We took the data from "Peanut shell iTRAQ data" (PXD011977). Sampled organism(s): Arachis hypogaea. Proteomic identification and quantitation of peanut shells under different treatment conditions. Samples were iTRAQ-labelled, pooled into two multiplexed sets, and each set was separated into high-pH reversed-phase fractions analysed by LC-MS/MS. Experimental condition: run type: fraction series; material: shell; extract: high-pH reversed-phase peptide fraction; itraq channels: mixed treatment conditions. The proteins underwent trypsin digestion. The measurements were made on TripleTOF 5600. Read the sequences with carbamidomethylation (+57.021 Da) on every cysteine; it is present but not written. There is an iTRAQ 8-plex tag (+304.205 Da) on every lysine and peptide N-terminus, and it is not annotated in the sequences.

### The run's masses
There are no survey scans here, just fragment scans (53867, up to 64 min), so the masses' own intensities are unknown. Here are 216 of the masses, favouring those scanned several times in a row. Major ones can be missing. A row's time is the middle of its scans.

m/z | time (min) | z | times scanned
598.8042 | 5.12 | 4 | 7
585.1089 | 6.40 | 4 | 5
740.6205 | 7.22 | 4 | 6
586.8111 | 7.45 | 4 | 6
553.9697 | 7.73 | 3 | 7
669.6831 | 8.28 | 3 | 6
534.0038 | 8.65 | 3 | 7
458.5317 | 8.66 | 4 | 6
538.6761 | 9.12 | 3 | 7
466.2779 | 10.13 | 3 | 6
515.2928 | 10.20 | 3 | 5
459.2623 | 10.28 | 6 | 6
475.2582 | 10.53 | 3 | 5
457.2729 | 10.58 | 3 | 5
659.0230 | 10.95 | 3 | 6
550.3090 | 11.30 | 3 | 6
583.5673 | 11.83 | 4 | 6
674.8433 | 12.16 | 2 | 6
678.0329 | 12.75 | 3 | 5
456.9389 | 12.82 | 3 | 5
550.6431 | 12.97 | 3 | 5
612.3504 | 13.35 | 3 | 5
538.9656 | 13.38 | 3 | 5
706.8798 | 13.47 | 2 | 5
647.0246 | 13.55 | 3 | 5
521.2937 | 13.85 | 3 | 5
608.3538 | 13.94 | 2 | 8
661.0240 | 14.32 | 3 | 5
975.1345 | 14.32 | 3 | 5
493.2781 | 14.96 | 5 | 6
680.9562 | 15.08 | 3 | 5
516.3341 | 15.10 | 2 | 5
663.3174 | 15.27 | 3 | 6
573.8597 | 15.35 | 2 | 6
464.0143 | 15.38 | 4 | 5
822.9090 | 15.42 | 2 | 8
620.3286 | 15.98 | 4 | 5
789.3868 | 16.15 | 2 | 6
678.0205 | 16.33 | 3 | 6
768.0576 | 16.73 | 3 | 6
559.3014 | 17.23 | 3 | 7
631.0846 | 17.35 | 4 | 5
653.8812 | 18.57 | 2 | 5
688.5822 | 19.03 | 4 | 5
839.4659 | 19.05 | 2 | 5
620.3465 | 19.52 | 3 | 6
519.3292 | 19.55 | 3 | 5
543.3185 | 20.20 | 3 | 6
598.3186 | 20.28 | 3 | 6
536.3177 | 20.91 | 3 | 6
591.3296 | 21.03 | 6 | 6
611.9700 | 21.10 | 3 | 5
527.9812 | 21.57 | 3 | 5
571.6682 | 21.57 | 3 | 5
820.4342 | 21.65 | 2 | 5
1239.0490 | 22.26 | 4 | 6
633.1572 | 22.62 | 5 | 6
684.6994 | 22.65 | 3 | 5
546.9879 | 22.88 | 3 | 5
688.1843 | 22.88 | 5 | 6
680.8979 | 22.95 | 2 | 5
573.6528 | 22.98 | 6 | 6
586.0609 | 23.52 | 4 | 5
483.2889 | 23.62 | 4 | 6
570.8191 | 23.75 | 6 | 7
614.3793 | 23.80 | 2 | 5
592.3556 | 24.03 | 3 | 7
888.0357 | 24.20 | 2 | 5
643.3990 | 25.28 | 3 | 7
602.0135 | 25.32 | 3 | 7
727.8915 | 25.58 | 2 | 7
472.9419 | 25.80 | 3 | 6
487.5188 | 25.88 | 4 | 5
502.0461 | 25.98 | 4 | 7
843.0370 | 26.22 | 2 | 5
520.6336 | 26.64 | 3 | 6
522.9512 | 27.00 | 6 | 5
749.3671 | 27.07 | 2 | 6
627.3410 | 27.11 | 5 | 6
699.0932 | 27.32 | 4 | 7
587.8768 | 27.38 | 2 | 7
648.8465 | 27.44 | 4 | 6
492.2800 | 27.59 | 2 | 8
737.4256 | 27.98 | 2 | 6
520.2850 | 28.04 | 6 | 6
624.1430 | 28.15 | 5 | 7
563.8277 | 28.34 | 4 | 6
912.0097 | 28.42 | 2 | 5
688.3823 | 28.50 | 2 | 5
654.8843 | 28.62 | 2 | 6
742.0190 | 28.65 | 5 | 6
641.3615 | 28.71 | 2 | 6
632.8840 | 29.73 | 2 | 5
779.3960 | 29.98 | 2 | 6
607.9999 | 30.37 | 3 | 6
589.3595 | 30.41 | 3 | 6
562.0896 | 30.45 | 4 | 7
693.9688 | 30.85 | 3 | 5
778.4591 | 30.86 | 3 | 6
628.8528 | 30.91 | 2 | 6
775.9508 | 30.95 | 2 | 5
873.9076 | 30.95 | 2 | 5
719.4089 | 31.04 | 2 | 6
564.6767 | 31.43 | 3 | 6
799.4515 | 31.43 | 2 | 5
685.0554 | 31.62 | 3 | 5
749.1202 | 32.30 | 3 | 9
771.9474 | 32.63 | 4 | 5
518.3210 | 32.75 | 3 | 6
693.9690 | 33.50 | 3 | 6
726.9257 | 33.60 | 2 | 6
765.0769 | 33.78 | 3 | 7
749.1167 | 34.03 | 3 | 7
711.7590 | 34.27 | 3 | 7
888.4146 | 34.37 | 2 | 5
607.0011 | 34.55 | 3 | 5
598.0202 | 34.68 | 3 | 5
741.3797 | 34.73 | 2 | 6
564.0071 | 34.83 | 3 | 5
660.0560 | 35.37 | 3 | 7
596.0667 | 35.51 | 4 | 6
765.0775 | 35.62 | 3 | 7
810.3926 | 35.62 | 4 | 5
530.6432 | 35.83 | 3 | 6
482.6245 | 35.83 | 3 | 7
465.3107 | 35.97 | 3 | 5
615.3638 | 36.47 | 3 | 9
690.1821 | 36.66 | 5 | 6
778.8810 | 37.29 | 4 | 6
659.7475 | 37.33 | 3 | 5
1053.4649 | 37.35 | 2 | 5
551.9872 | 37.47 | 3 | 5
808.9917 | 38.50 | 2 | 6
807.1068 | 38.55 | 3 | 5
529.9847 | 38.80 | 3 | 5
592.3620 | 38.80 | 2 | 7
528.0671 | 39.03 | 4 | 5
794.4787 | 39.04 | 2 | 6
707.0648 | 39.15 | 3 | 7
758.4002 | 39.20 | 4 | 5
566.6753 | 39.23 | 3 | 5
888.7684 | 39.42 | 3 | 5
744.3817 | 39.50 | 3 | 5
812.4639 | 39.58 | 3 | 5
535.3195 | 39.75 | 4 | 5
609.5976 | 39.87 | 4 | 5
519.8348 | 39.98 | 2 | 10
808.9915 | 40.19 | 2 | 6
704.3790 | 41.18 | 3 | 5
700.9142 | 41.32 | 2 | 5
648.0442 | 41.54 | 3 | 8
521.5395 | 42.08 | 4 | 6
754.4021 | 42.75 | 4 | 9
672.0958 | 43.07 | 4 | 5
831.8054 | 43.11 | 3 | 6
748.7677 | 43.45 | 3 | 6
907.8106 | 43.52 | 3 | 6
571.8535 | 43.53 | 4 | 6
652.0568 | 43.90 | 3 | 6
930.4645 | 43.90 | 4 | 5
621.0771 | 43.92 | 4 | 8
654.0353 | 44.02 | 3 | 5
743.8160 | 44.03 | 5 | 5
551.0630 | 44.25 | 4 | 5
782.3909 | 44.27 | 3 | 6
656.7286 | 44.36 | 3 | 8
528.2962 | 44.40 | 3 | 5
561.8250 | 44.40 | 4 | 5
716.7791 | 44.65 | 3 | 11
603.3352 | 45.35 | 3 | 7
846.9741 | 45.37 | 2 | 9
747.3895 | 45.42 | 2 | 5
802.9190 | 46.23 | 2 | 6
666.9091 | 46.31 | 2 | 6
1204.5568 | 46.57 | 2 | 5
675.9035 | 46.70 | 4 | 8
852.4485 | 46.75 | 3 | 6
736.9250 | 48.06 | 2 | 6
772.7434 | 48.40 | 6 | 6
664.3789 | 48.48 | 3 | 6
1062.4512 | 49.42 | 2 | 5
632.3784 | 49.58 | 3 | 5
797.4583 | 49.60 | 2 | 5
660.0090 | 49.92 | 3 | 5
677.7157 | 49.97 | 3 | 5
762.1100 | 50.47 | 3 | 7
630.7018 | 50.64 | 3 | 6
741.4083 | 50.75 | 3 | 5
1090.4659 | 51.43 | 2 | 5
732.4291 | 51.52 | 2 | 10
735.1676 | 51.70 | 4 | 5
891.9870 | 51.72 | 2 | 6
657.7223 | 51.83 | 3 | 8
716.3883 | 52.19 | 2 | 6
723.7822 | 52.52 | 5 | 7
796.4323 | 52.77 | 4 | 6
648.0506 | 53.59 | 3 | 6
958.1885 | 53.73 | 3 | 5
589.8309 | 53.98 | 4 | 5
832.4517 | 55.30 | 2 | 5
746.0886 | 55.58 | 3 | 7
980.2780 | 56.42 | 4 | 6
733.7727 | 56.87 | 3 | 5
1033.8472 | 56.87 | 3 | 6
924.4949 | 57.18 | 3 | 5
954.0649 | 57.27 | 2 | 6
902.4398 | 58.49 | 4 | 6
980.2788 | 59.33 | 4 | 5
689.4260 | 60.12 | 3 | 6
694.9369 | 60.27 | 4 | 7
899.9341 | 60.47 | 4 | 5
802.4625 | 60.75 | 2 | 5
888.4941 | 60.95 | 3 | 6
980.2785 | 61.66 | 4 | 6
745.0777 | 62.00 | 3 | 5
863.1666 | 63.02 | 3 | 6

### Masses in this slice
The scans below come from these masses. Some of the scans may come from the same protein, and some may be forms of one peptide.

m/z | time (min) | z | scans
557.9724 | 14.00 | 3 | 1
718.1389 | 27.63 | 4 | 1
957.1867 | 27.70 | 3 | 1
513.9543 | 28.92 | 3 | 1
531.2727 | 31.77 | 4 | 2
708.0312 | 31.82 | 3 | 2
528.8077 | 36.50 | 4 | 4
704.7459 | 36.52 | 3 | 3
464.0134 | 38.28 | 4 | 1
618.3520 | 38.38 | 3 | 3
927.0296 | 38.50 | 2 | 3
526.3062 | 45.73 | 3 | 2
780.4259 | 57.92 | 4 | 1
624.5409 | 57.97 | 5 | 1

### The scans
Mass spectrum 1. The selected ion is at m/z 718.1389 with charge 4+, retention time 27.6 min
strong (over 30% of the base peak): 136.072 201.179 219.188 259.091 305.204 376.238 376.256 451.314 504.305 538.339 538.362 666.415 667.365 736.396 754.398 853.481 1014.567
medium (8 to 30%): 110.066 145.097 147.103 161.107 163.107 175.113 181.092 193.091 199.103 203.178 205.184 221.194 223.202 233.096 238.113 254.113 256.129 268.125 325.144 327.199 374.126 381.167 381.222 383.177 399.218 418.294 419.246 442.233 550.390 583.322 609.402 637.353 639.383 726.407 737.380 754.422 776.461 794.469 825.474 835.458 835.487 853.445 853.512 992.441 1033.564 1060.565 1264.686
Shortlist:
1) AQYSVPTISPSAVSYGYQGASK (strong, 90%)
Assignments: y1 451.314, y4 666.415, y5 794.469, y7 1014.567, y14^2 853.445, b1 376.256, b2 504.305, b3 667.365, b4 754.398, b5 853.481, y5-H2O 776.461, b4-H2O 736.396, b4-NH3 737.380, b5-H2O 835.458, b7-H2O 1033.564, a3 639.383, a4 726.407, internal-PSA 256.129, internal-PSAVS 442.233

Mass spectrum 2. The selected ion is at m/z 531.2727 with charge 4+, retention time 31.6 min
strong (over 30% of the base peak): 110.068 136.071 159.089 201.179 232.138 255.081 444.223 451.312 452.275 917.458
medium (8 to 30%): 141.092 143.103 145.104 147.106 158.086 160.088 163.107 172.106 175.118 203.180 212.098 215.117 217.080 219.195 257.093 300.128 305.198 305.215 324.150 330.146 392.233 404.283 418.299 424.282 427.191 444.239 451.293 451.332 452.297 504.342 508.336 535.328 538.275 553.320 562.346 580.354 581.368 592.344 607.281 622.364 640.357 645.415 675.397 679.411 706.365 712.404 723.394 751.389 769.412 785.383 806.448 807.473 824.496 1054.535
Shortlist:
1) FTSEIWHPNVYPDGR (very strong, 99%)
Assignments: y1 175.118, y2 232.138, y4 444.223, y5 607.281, y6 706.365, y8 917.458, y13^2 785.383, b1 452.275, b2 553.320, b3 640.357, b4 769.412, y2-NH3 215.117, y3-NH3 330.146, y4-NH3 427.191, b2-H2O 535.328, b4-H2O 751.389, a1 424.282, imm. W 159.089

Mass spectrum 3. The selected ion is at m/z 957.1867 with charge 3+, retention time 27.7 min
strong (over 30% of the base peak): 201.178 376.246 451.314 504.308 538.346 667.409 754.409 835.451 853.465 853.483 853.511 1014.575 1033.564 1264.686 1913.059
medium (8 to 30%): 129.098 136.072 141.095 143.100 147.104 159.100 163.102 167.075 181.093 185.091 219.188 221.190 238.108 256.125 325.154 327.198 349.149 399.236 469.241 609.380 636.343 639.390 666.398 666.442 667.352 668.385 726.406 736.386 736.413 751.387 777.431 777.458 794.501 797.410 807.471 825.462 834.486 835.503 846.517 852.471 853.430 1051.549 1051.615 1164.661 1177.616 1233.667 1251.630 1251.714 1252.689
Same neutral mass as scan 1, in a different charge state and at about the same time. Shared peaks include that scan's b1, b2, b4, b5, y1 and y14^2.
Shortlist:
1) AQYSVPTISPSAVSYGYQGASK (strong, 90%)
Assignments: y1 451.314, y2 538.346, y3 609.380, y4 666.398, y8 1177.616, y14^2 853.430, b1 376.246, b2 504.308, b4 754.409, b5 853.465, b7 1051.549, b8 1164.661, y5-NH3 777.431, b4-H2O 736.386, b5-H2O 835.451, b7-H2O 1033.564, b9-H2O 1233.667, a4 726.406, internal-PSA 256.125, internal-GYQ 349.149, imm. Y 136.072

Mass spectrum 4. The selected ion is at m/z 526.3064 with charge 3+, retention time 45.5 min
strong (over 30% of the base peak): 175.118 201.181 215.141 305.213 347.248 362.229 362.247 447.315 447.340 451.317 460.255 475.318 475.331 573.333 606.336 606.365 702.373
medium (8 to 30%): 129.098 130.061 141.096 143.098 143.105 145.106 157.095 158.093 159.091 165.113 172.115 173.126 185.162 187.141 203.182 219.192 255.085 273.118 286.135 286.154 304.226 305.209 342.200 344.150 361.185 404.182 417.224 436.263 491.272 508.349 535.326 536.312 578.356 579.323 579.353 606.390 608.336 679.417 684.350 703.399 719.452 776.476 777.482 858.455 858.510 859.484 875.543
Shortlist:
1) GLMLGVELVADR (very strong, 99%)
Assignments: y1 175.118, y3 361.185, y4 460.255, y5 573.333, y6 702.373, y8 858.455, y11^2 608.336, b1 362.229, b2 475.318, b3 606.365, b4 719.452, b5 776.476, b6 875.543, y1-NH3 158.093, y2-NH3 273.118, y3-NH3 344.150, a2 447.315, a3 578.356, internal-VEL 342.200, intact tag 305.213

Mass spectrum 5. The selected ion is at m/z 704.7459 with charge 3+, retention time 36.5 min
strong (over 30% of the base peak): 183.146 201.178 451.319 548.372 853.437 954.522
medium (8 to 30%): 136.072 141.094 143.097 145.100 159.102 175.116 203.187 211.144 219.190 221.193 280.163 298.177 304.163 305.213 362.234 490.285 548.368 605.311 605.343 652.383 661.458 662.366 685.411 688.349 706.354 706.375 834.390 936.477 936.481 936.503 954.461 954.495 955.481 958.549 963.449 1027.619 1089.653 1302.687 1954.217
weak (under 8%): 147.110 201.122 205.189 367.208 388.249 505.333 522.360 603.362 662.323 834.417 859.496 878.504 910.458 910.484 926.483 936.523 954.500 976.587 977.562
Shortlist:
1) GQDTFTPISSILPK (very strong, 99%)
Assignments: y1 451.319, y2 548.372, y3 661.458, b1 362.234, b2 490.285, b3 605.311, b4 706.375, b5 853.437, b6 954.495, b4-H2O 688.349, b6-H2O 936.477, internal-PIS 298.177, intact tag 305.213

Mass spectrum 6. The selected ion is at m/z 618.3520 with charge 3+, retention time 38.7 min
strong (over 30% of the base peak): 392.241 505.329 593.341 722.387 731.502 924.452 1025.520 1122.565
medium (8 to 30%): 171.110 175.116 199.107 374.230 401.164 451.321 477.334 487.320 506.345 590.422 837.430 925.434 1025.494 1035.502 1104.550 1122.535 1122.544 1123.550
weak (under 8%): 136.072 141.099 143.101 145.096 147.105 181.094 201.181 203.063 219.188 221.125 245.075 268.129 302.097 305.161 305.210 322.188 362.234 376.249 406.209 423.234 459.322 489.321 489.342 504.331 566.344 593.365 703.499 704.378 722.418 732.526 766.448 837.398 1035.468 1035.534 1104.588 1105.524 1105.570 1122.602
Shortlist:
1) SLLLPTSDEGLTFR (very strong, 99%)
Assignments: y1 175.116, y2 322.188, y3 423.234, y5 593.341, y6 722.387, y7 837.398, y8 924.452, y9 1025.494, y10 1122.544, b1 392.241, b2 505.329, b4 731.502, y2-NH3 305.161, y3-NH3 406.209, y6-H2O 704.378, y10-H2O 1104.550, y10-NH3 1105.524, b2-H2O 487.320, a2 477.334, a3 590.422, a4 703.499, internal-PT 199.107, internal-DE 245.075, internal-DEG 302.097, internal-PTSD 401.164, intact tag 305.210, y10+i 1123.550

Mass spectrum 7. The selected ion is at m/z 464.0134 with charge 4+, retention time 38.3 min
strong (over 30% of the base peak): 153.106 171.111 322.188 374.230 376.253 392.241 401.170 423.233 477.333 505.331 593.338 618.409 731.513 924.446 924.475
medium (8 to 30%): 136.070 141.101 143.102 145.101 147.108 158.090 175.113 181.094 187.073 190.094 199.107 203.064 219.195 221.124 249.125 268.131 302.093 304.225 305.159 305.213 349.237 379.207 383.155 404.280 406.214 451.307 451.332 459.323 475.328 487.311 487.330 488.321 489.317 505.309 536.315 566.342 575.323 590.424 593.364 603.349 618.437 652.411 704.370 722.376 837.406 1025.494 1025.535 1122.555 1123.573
Same neutral mass as scan 6, at another charge and at about the same time. Shared peaks include scan 6's y2, y3, y5, y6, y7, y8, y9 and y10.
Shortlist:
1) SLLLPTSDEGLTFR (very strong, 99%)
Assignments: y2 322.188, y3 423.233, y4 536.315, y5 593.338, y6 722.376, y7 837.406, y8 924.446, y9 1025.494, y10 1122.555, b1 392.241, b2 505.331, b3 618.409, y1-NH3 158.090, y2-NH3 305.159, y3-NH3 406.214, y5-H2O 575.323, y6-H2O 704.370, b2-H2O 487.311, a2 477.333, a3 590.424, internal-GL 171.111, internal-PT 199.107, internal-SD 203.064, intact tag 305.213

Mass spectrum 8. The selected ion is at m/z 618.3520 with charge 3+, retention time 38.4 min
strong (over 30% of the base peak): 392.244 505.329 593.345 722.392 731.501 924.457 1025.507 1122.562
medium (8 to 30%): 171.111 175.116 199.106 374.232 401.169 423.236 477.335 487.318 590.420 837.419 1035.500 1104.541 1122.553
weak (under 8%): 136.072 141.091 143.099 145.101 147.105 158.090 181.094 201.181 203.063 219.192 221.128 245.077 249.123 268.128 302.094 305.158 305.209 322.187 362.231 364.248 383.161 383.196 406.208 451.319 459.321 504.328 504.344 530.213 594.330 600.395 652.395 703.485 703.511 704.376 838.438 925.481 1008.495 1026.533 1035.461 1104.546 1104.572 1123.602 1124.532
The same precursor as scan 6 and at about the same time. Shared peaks include scan 6's y1, y2, y3, y5, y6, y8, y9 and y10.
Shortlist:
1) SLLLPTSDEGLTFR (very strong, 99%)
Assignments: y1 175.116, y2 322.187, y3 423.236, y5 593.345, y6 722.392, y7 837.419, y8 924.457, y9 1025.507, y10 1122.553, b1 392.244, b2 505.329, b4 731.501, y1-NH3 158.090, y2-NH3 305.158, y3-NH3 406.208, y6-H2O 704.376, y10-H2O 1104.541, b2-H2O 487.318, b3-H2O 600.395, a1 364.248, a2 477.335, a3 590.420, a4 703.511, internal-TF-CO 221.128, internal-DE 245.077, internal-TF 249.123, internal-PTSD 401.169, internal-PTSDE 530.213

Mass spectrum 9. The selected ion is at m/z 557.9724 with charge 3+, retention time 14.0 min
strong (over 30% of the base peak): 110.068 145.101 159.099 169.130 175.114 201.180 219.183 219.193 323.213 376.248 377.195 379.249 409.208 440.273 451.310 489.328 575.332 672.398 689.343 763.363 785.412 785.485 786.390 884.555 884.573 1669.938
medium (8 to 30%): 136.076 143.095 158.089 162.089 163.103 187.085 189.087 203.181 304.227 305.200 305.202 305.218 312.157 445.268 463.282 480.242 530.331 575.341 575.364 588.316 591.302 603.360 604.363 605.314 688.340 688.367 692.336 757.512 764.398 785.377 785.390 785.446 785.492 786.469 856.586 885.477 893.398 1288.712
Shortlist:
1) ALNASFASANSASR isolated at M+1 (very weak, 30%)
2) ALN(deam)ASFASANSASR (very weak, 30%)
3) something unlisted (weak, 40%)
Deamidation and a 13C precursor both add about 1 Da.
Assignments for the first candidate: y7 692.336, y8 763.363, b1 376.248, b2 489.328, y9-NH3 893.398

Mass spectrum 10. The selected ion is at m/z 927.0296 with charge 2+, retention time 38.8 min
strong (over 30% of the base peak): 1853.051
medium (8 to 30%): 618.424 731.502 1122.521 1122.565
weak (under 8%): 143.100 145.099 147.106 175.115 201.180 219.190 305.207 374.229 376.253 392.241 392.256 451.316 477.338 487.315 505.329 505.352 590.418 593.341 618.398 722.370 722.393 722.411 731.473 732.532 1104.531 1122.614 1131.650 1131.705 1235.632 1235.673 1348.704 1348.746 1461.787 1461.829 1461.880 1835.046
Same neutral mass as scan 6, at another charge and at about the same time. Recurring here: that scan's b1, b2, b4, y5, y6 and y10.
Shortlist:
1) SLLLPTSDEGLTFR (strong, 90%)
Assignments: y5 593.341, y6 722.393, y10 1122.521, y11 1235.632, y12 1348.704, y13 1461.787, b1 392.241, b2 505.329, b3 618.424, b4 731.502, b8 1131.650, y10-H2O 1104.531, b2-H2O 487.315, a2 477.338, a3 590.418

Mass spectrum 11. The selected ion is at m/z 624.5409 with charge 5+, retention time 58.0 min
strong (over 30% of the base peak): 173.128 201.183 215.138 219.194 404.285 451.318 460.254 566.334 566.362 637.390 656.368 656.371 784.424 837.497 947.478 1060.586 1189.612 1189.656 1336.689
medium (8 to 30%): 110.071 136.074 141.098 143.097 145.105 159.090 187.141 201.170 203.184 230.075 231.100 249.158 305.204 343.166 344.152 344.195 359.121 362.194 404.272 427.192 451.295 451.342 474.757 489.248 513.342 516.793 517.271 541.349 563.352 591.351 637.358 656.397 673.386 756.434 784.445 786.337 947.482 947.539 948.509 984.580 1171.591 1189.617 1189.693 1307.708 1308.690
Shortlist:
1) VHDQYLEFITLEDNLFSLADK (very strong, 99%)
Assignments: y1 451.318, y2 566.334, y3 637.390, y5 837.497, y6 984.580, b1 404.285, b2 541.349, b3 656.368, b4 784.424, b5 947.482, b6 1060.586, b7 1189.617, b8 1336.689, y9-H2O 1308.690, b7-H2O 1171.591, a2 513.342, a4 756.434, internal-EDN 359.121, imm. H 110.071, imm. Y 136.074

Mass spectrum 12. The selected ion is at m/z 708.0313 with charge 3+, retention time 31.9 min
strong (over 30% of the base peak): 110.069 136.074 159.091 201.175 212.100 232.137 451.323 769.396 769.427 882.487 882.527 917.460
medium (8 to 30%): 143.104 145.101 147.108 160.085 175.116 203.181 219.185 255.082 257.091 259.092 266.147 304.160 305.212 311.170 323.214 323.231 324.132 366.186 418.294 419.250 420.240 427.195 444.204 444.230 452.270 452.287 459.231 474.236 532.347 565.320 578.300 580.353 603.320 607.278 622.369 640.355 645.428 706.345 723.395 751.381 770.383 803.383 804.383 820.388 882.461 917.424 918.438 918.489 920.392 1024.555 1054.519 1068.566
Same neutral mass as scan 2, at another charge and at about the same time. The peaks in common include that scan's b1, b3, b4, y1, y2, y5 and y8.
Shortlist:
1) FTSEIWHPNVYPDGR (very strong, 99%)
Assignments: y1 175.116, y2 232.137, y5 607.278, y6 706.345, y7 820.388, y8 917.460, y8^2 459.231, y9 1054.519, b1 452.287, b3 640.355, b4 769.396, b5 882.487, b6 1068.566, b7^2 603.320, y4-NH3 427.195, y7-NH3 803.383, b4-H2O 751.381, internal-PNV 311.170, internal-PNVY 474.236, imm. H 110.069, imm. Y 136.074, imm. W 159.091, intact tag 305.212, y7-NH3+i 804.383

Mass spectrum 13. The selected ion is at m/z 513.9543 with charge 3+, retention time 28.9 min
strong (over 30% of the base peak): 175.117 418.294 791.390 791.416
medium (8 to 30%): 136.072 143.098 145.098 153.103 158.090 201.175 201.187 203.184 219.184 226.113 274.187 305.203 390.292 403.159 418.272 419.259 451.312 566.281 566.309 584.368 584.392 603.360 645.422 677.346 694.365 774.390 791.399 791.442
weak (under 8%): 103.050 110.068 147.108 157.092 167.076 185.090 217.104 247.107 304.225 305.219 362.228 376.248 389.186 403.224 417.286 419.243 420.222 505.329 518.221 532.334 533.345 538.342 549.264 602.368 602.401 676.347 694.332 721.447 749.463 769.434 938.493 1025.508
Shortlist:
1) LPSFPQYEVR (very strong, 99%)
Assignments: y1 175.117, y2 274.187, y3 403.224, y5 694.365, y6 791.399, y8 1025.508, b1 418.294, b4 749.463, y1-NH3 158.090, y4-NH3 549.264, y5-H2O 676.347, y6-NH3 774.390, b3-H2O 584.368, a4 721.447, internal-PQYE 518.221

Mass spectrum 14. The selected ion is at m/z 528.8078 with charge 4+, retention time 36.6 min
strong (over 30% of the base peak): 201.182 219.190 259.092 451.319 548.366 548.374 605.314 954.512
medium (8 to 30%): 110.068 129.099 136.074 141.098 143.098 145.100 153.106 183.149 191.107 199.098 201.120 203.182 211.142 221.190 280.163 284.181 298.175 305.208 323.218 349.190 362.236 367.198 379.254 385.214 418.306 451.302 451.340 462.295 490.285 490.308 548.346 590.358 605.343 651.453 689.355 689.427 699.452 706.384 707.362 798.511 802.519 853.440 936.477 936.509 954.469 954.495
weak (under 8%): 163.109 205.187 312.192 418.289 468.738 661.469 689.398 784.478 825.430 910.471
The same neutral mass as scan 5, at another charge and at about the same time. Shared peaks include that scan's b1, b2, b3, b5, b6, y1 and y2.
Shortlist:
1) GQDTFTPISSILPK (very strong, 99%)
Assignments: y1 451.319, y2 548.374, b1 362.236, b2 490.285, b3 605.314, b5 853.440, b6 954.495, y4-NH3^2 379.254, b6-H2O 936.477, a2 462.295, internal-PIS 298.175, internal-TPI 312.192

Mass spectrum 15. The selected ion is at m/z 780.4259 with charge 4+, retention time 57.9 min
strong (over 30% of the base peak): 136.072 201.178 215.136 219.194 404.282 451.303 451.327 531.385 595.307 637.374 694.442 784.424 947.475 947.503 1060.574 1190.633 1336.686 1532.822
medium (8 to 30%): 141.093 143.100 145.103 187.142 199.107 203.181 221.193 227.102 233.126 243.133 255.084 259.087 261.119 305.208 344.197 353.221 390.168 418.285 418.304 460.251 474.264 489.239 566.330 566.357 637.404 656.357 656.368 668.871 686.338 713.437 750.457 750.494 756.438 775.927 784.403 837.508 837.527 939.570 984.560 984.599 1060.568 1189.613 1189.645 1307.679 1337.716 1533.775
Same neutral mass as scan 11, at another charge and at about the same time. The peaks in common include scan 11's b4, b5, b6, b7, b8, y1, y5 and y6.
Shortlist:
1) VHDQYLEFITLEDNLFSLADK (very strong, 99%)
Assignments: y1 451.327, y3 637.374, y4 750.457, y5 837.508, y6 984.560, b1 404.282, b3 656.368, b4 784.424, b5 947.503, b6 1060.574, b7 1189.613, b7^2 595.307, b8 1336.686, b10-H2O 1532.822, b10-NH3 1533.775, parent-H2O^4 775.927

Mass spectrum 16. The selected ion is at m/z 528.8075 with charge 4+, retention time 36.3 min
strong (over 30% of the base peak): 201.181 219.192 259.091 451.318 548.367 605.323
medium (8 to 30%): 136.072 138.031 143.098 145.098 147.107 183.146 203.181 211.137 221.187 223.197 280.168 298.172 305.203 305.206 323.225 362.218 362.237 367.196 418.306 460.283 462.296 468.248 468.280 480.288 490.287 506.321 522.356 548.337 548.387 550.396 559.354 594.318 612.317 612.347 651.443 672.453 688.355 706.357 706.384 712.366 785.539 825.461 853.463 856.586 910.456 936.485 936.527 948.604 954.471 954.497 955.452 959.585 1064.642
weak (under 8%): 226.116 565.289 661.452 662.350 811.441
The same precursor as scan 14 and at about the same time. The peaks in common include scan 14's b1, b2, b3, y1 and y2.
Shortlist:
1) GQDTFTPISSILPK (very strong, 99%)
Assignments: y1 451.318, y2 548.367, y3 661.452, y6 948.604, b1 362.237, b2 490.287, b3 605.323, b4 706.357, b6 954.471, b4-H2O 688.355, b6-H2O 936.485, a2 462.296, internal-PIS 298.172

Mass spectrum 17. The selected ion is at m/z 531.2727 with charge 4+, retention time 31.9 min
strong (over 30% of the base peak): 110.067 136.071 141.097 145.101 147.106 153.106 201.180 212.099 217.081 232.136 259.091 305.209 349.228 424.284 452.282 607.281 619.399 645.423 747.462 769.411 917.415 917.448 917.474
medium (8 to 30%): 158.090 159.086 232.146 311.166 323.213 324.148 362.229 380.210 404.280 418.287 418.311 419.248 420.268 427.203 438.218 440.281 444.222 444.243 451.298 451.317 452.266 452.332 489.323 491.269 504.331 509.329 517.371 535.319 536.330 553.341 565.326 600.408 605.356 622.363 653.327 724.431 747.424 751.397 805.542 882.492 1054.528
The same precursor as scan 2 and at about the same time. The peaks in common include that scan's b1, b4, y2, y4, y5 and y8.
Shortlist:
1) FTSEIWHPNVYPDGR (very strong, 99%)
Assignments: y2 232.136, y4 444.222, y5 607.281, y8 917.448, b1 452.282, b4 769.411, b5 882.492, y1-NH3 158.090, b2-H2O 535.319, b4-H2O 751.397, a1 424.284

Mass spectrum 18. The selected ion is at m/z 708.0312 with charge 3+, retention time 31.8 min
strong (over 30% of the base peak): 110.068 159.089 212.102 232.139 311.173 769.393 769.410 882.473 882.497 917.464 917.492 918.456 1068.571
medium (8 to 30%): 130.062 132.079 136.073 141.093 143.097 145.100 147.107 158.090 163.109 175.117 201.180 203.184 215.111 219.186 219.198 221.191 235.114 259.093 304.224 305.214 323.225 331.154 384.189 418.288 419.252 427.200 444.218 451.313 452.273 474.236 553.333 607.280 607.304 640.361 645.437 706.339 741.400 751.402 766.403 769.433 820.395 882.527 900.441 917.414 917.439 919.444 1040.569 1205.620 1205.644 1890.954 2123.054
The same precursor as scan 12 and at about the same time. Recurring here: that scan's b4, b5, b6, y1, y2, y5, y6 and y7.
Shortlist:
1) FTSEIWHPNVYPDGR (very strong, 99%)
Assignments: y1 175.117, y2 232.139, y4 444.218, y5 607.280, y6 706.339, y7 820.395, y8 917.439, b1 452.273, b2 553.333, b3 640.361, b4 769.410, b5 882.497, b6 1068.571, b7 1205.620, b13 1890.954, y1-NH3 158.090, y2-NH3 215.111, y4-NH3 427.200, b4-H2O 751.402, a6 1040.569, internal-PNVY 474.236, intact tag 305.214

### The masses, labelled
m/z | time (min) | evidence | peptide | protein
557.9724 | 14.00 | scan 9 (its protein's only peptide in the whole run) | ALNASFASANSASR isolated at M+1 (only a guess) | SEC1 family transport protein SLY1 (A0A444ZT86), if the peptide is right (rests on one peptide)
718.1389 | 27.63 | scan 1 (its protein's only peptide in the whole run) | AQYSVPTISPSAVSYGYQGASK | K Homology domain-containing protein (A0A444YVT5) (rests on one peptide)
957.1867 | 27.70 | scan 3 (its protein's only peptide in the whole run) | AQYSVPTISPSAVSYGYQGASK | K Homology domain-containing protein (A0A444YVT5) (rests on one peptide)
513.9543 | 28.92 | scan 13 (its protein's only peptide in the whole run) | LPSFPQYEVR | Metalloenzyme domain-containing protein (A0A445DAV0) (rests on one peptide)
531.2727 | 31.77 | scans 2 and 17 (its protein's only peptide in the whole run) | FTSEIWHPNVYPDGR | E2 ubiquitin-conjugating enzyme (Q06H22) (rests on one peptide)
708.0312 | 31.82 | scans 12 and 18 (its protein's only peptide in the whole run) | FTSEIWHPNVYPDGR | E2 ubiquitin-conjugating enzyme (Q06H22) (rests on one peptide)
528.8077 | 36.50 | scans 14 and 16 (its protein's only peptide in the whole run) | GQDTFTPISSILPK | Isomerase-like protein (Q45W70) (rests on one peptide)
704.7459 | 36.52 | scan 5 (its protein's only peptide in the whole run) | GQDTFTPISSILPK | Isomerase-like protein (Q45W70) (rests on one peptide)
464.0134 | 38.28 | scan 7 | SLLLPTSDEGLTFR | Lipoxygenase (A0A6B9V5K7)
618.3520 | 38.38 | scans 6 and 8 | SLLLPTSDEGLTFR | Lipoxygenase (A0A6B9V5K7)
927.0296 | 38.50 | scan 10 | SLLLPTSDEGLTFR | Lipoxygenase (A0A6B9V5K7)
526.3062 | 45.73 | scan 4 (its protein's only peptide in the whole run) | GLMLGVELVADR | alanine--glyoxylate transaminase (A0A445AL94) (rests on one peptide)
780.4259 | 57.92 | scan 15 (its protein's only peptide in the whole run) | VHDQYLEFITLEDNLFSLADK | SEC1 family transport protein SLY1 (A0A444ZT86) (rests on one peptide)
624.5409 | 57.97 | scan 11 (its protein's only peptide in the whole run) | VHDQYLEFITLEDNLFSLADK | SEC1 family transport protein SLY1 (A0A444ZT86) (rests on one peptide)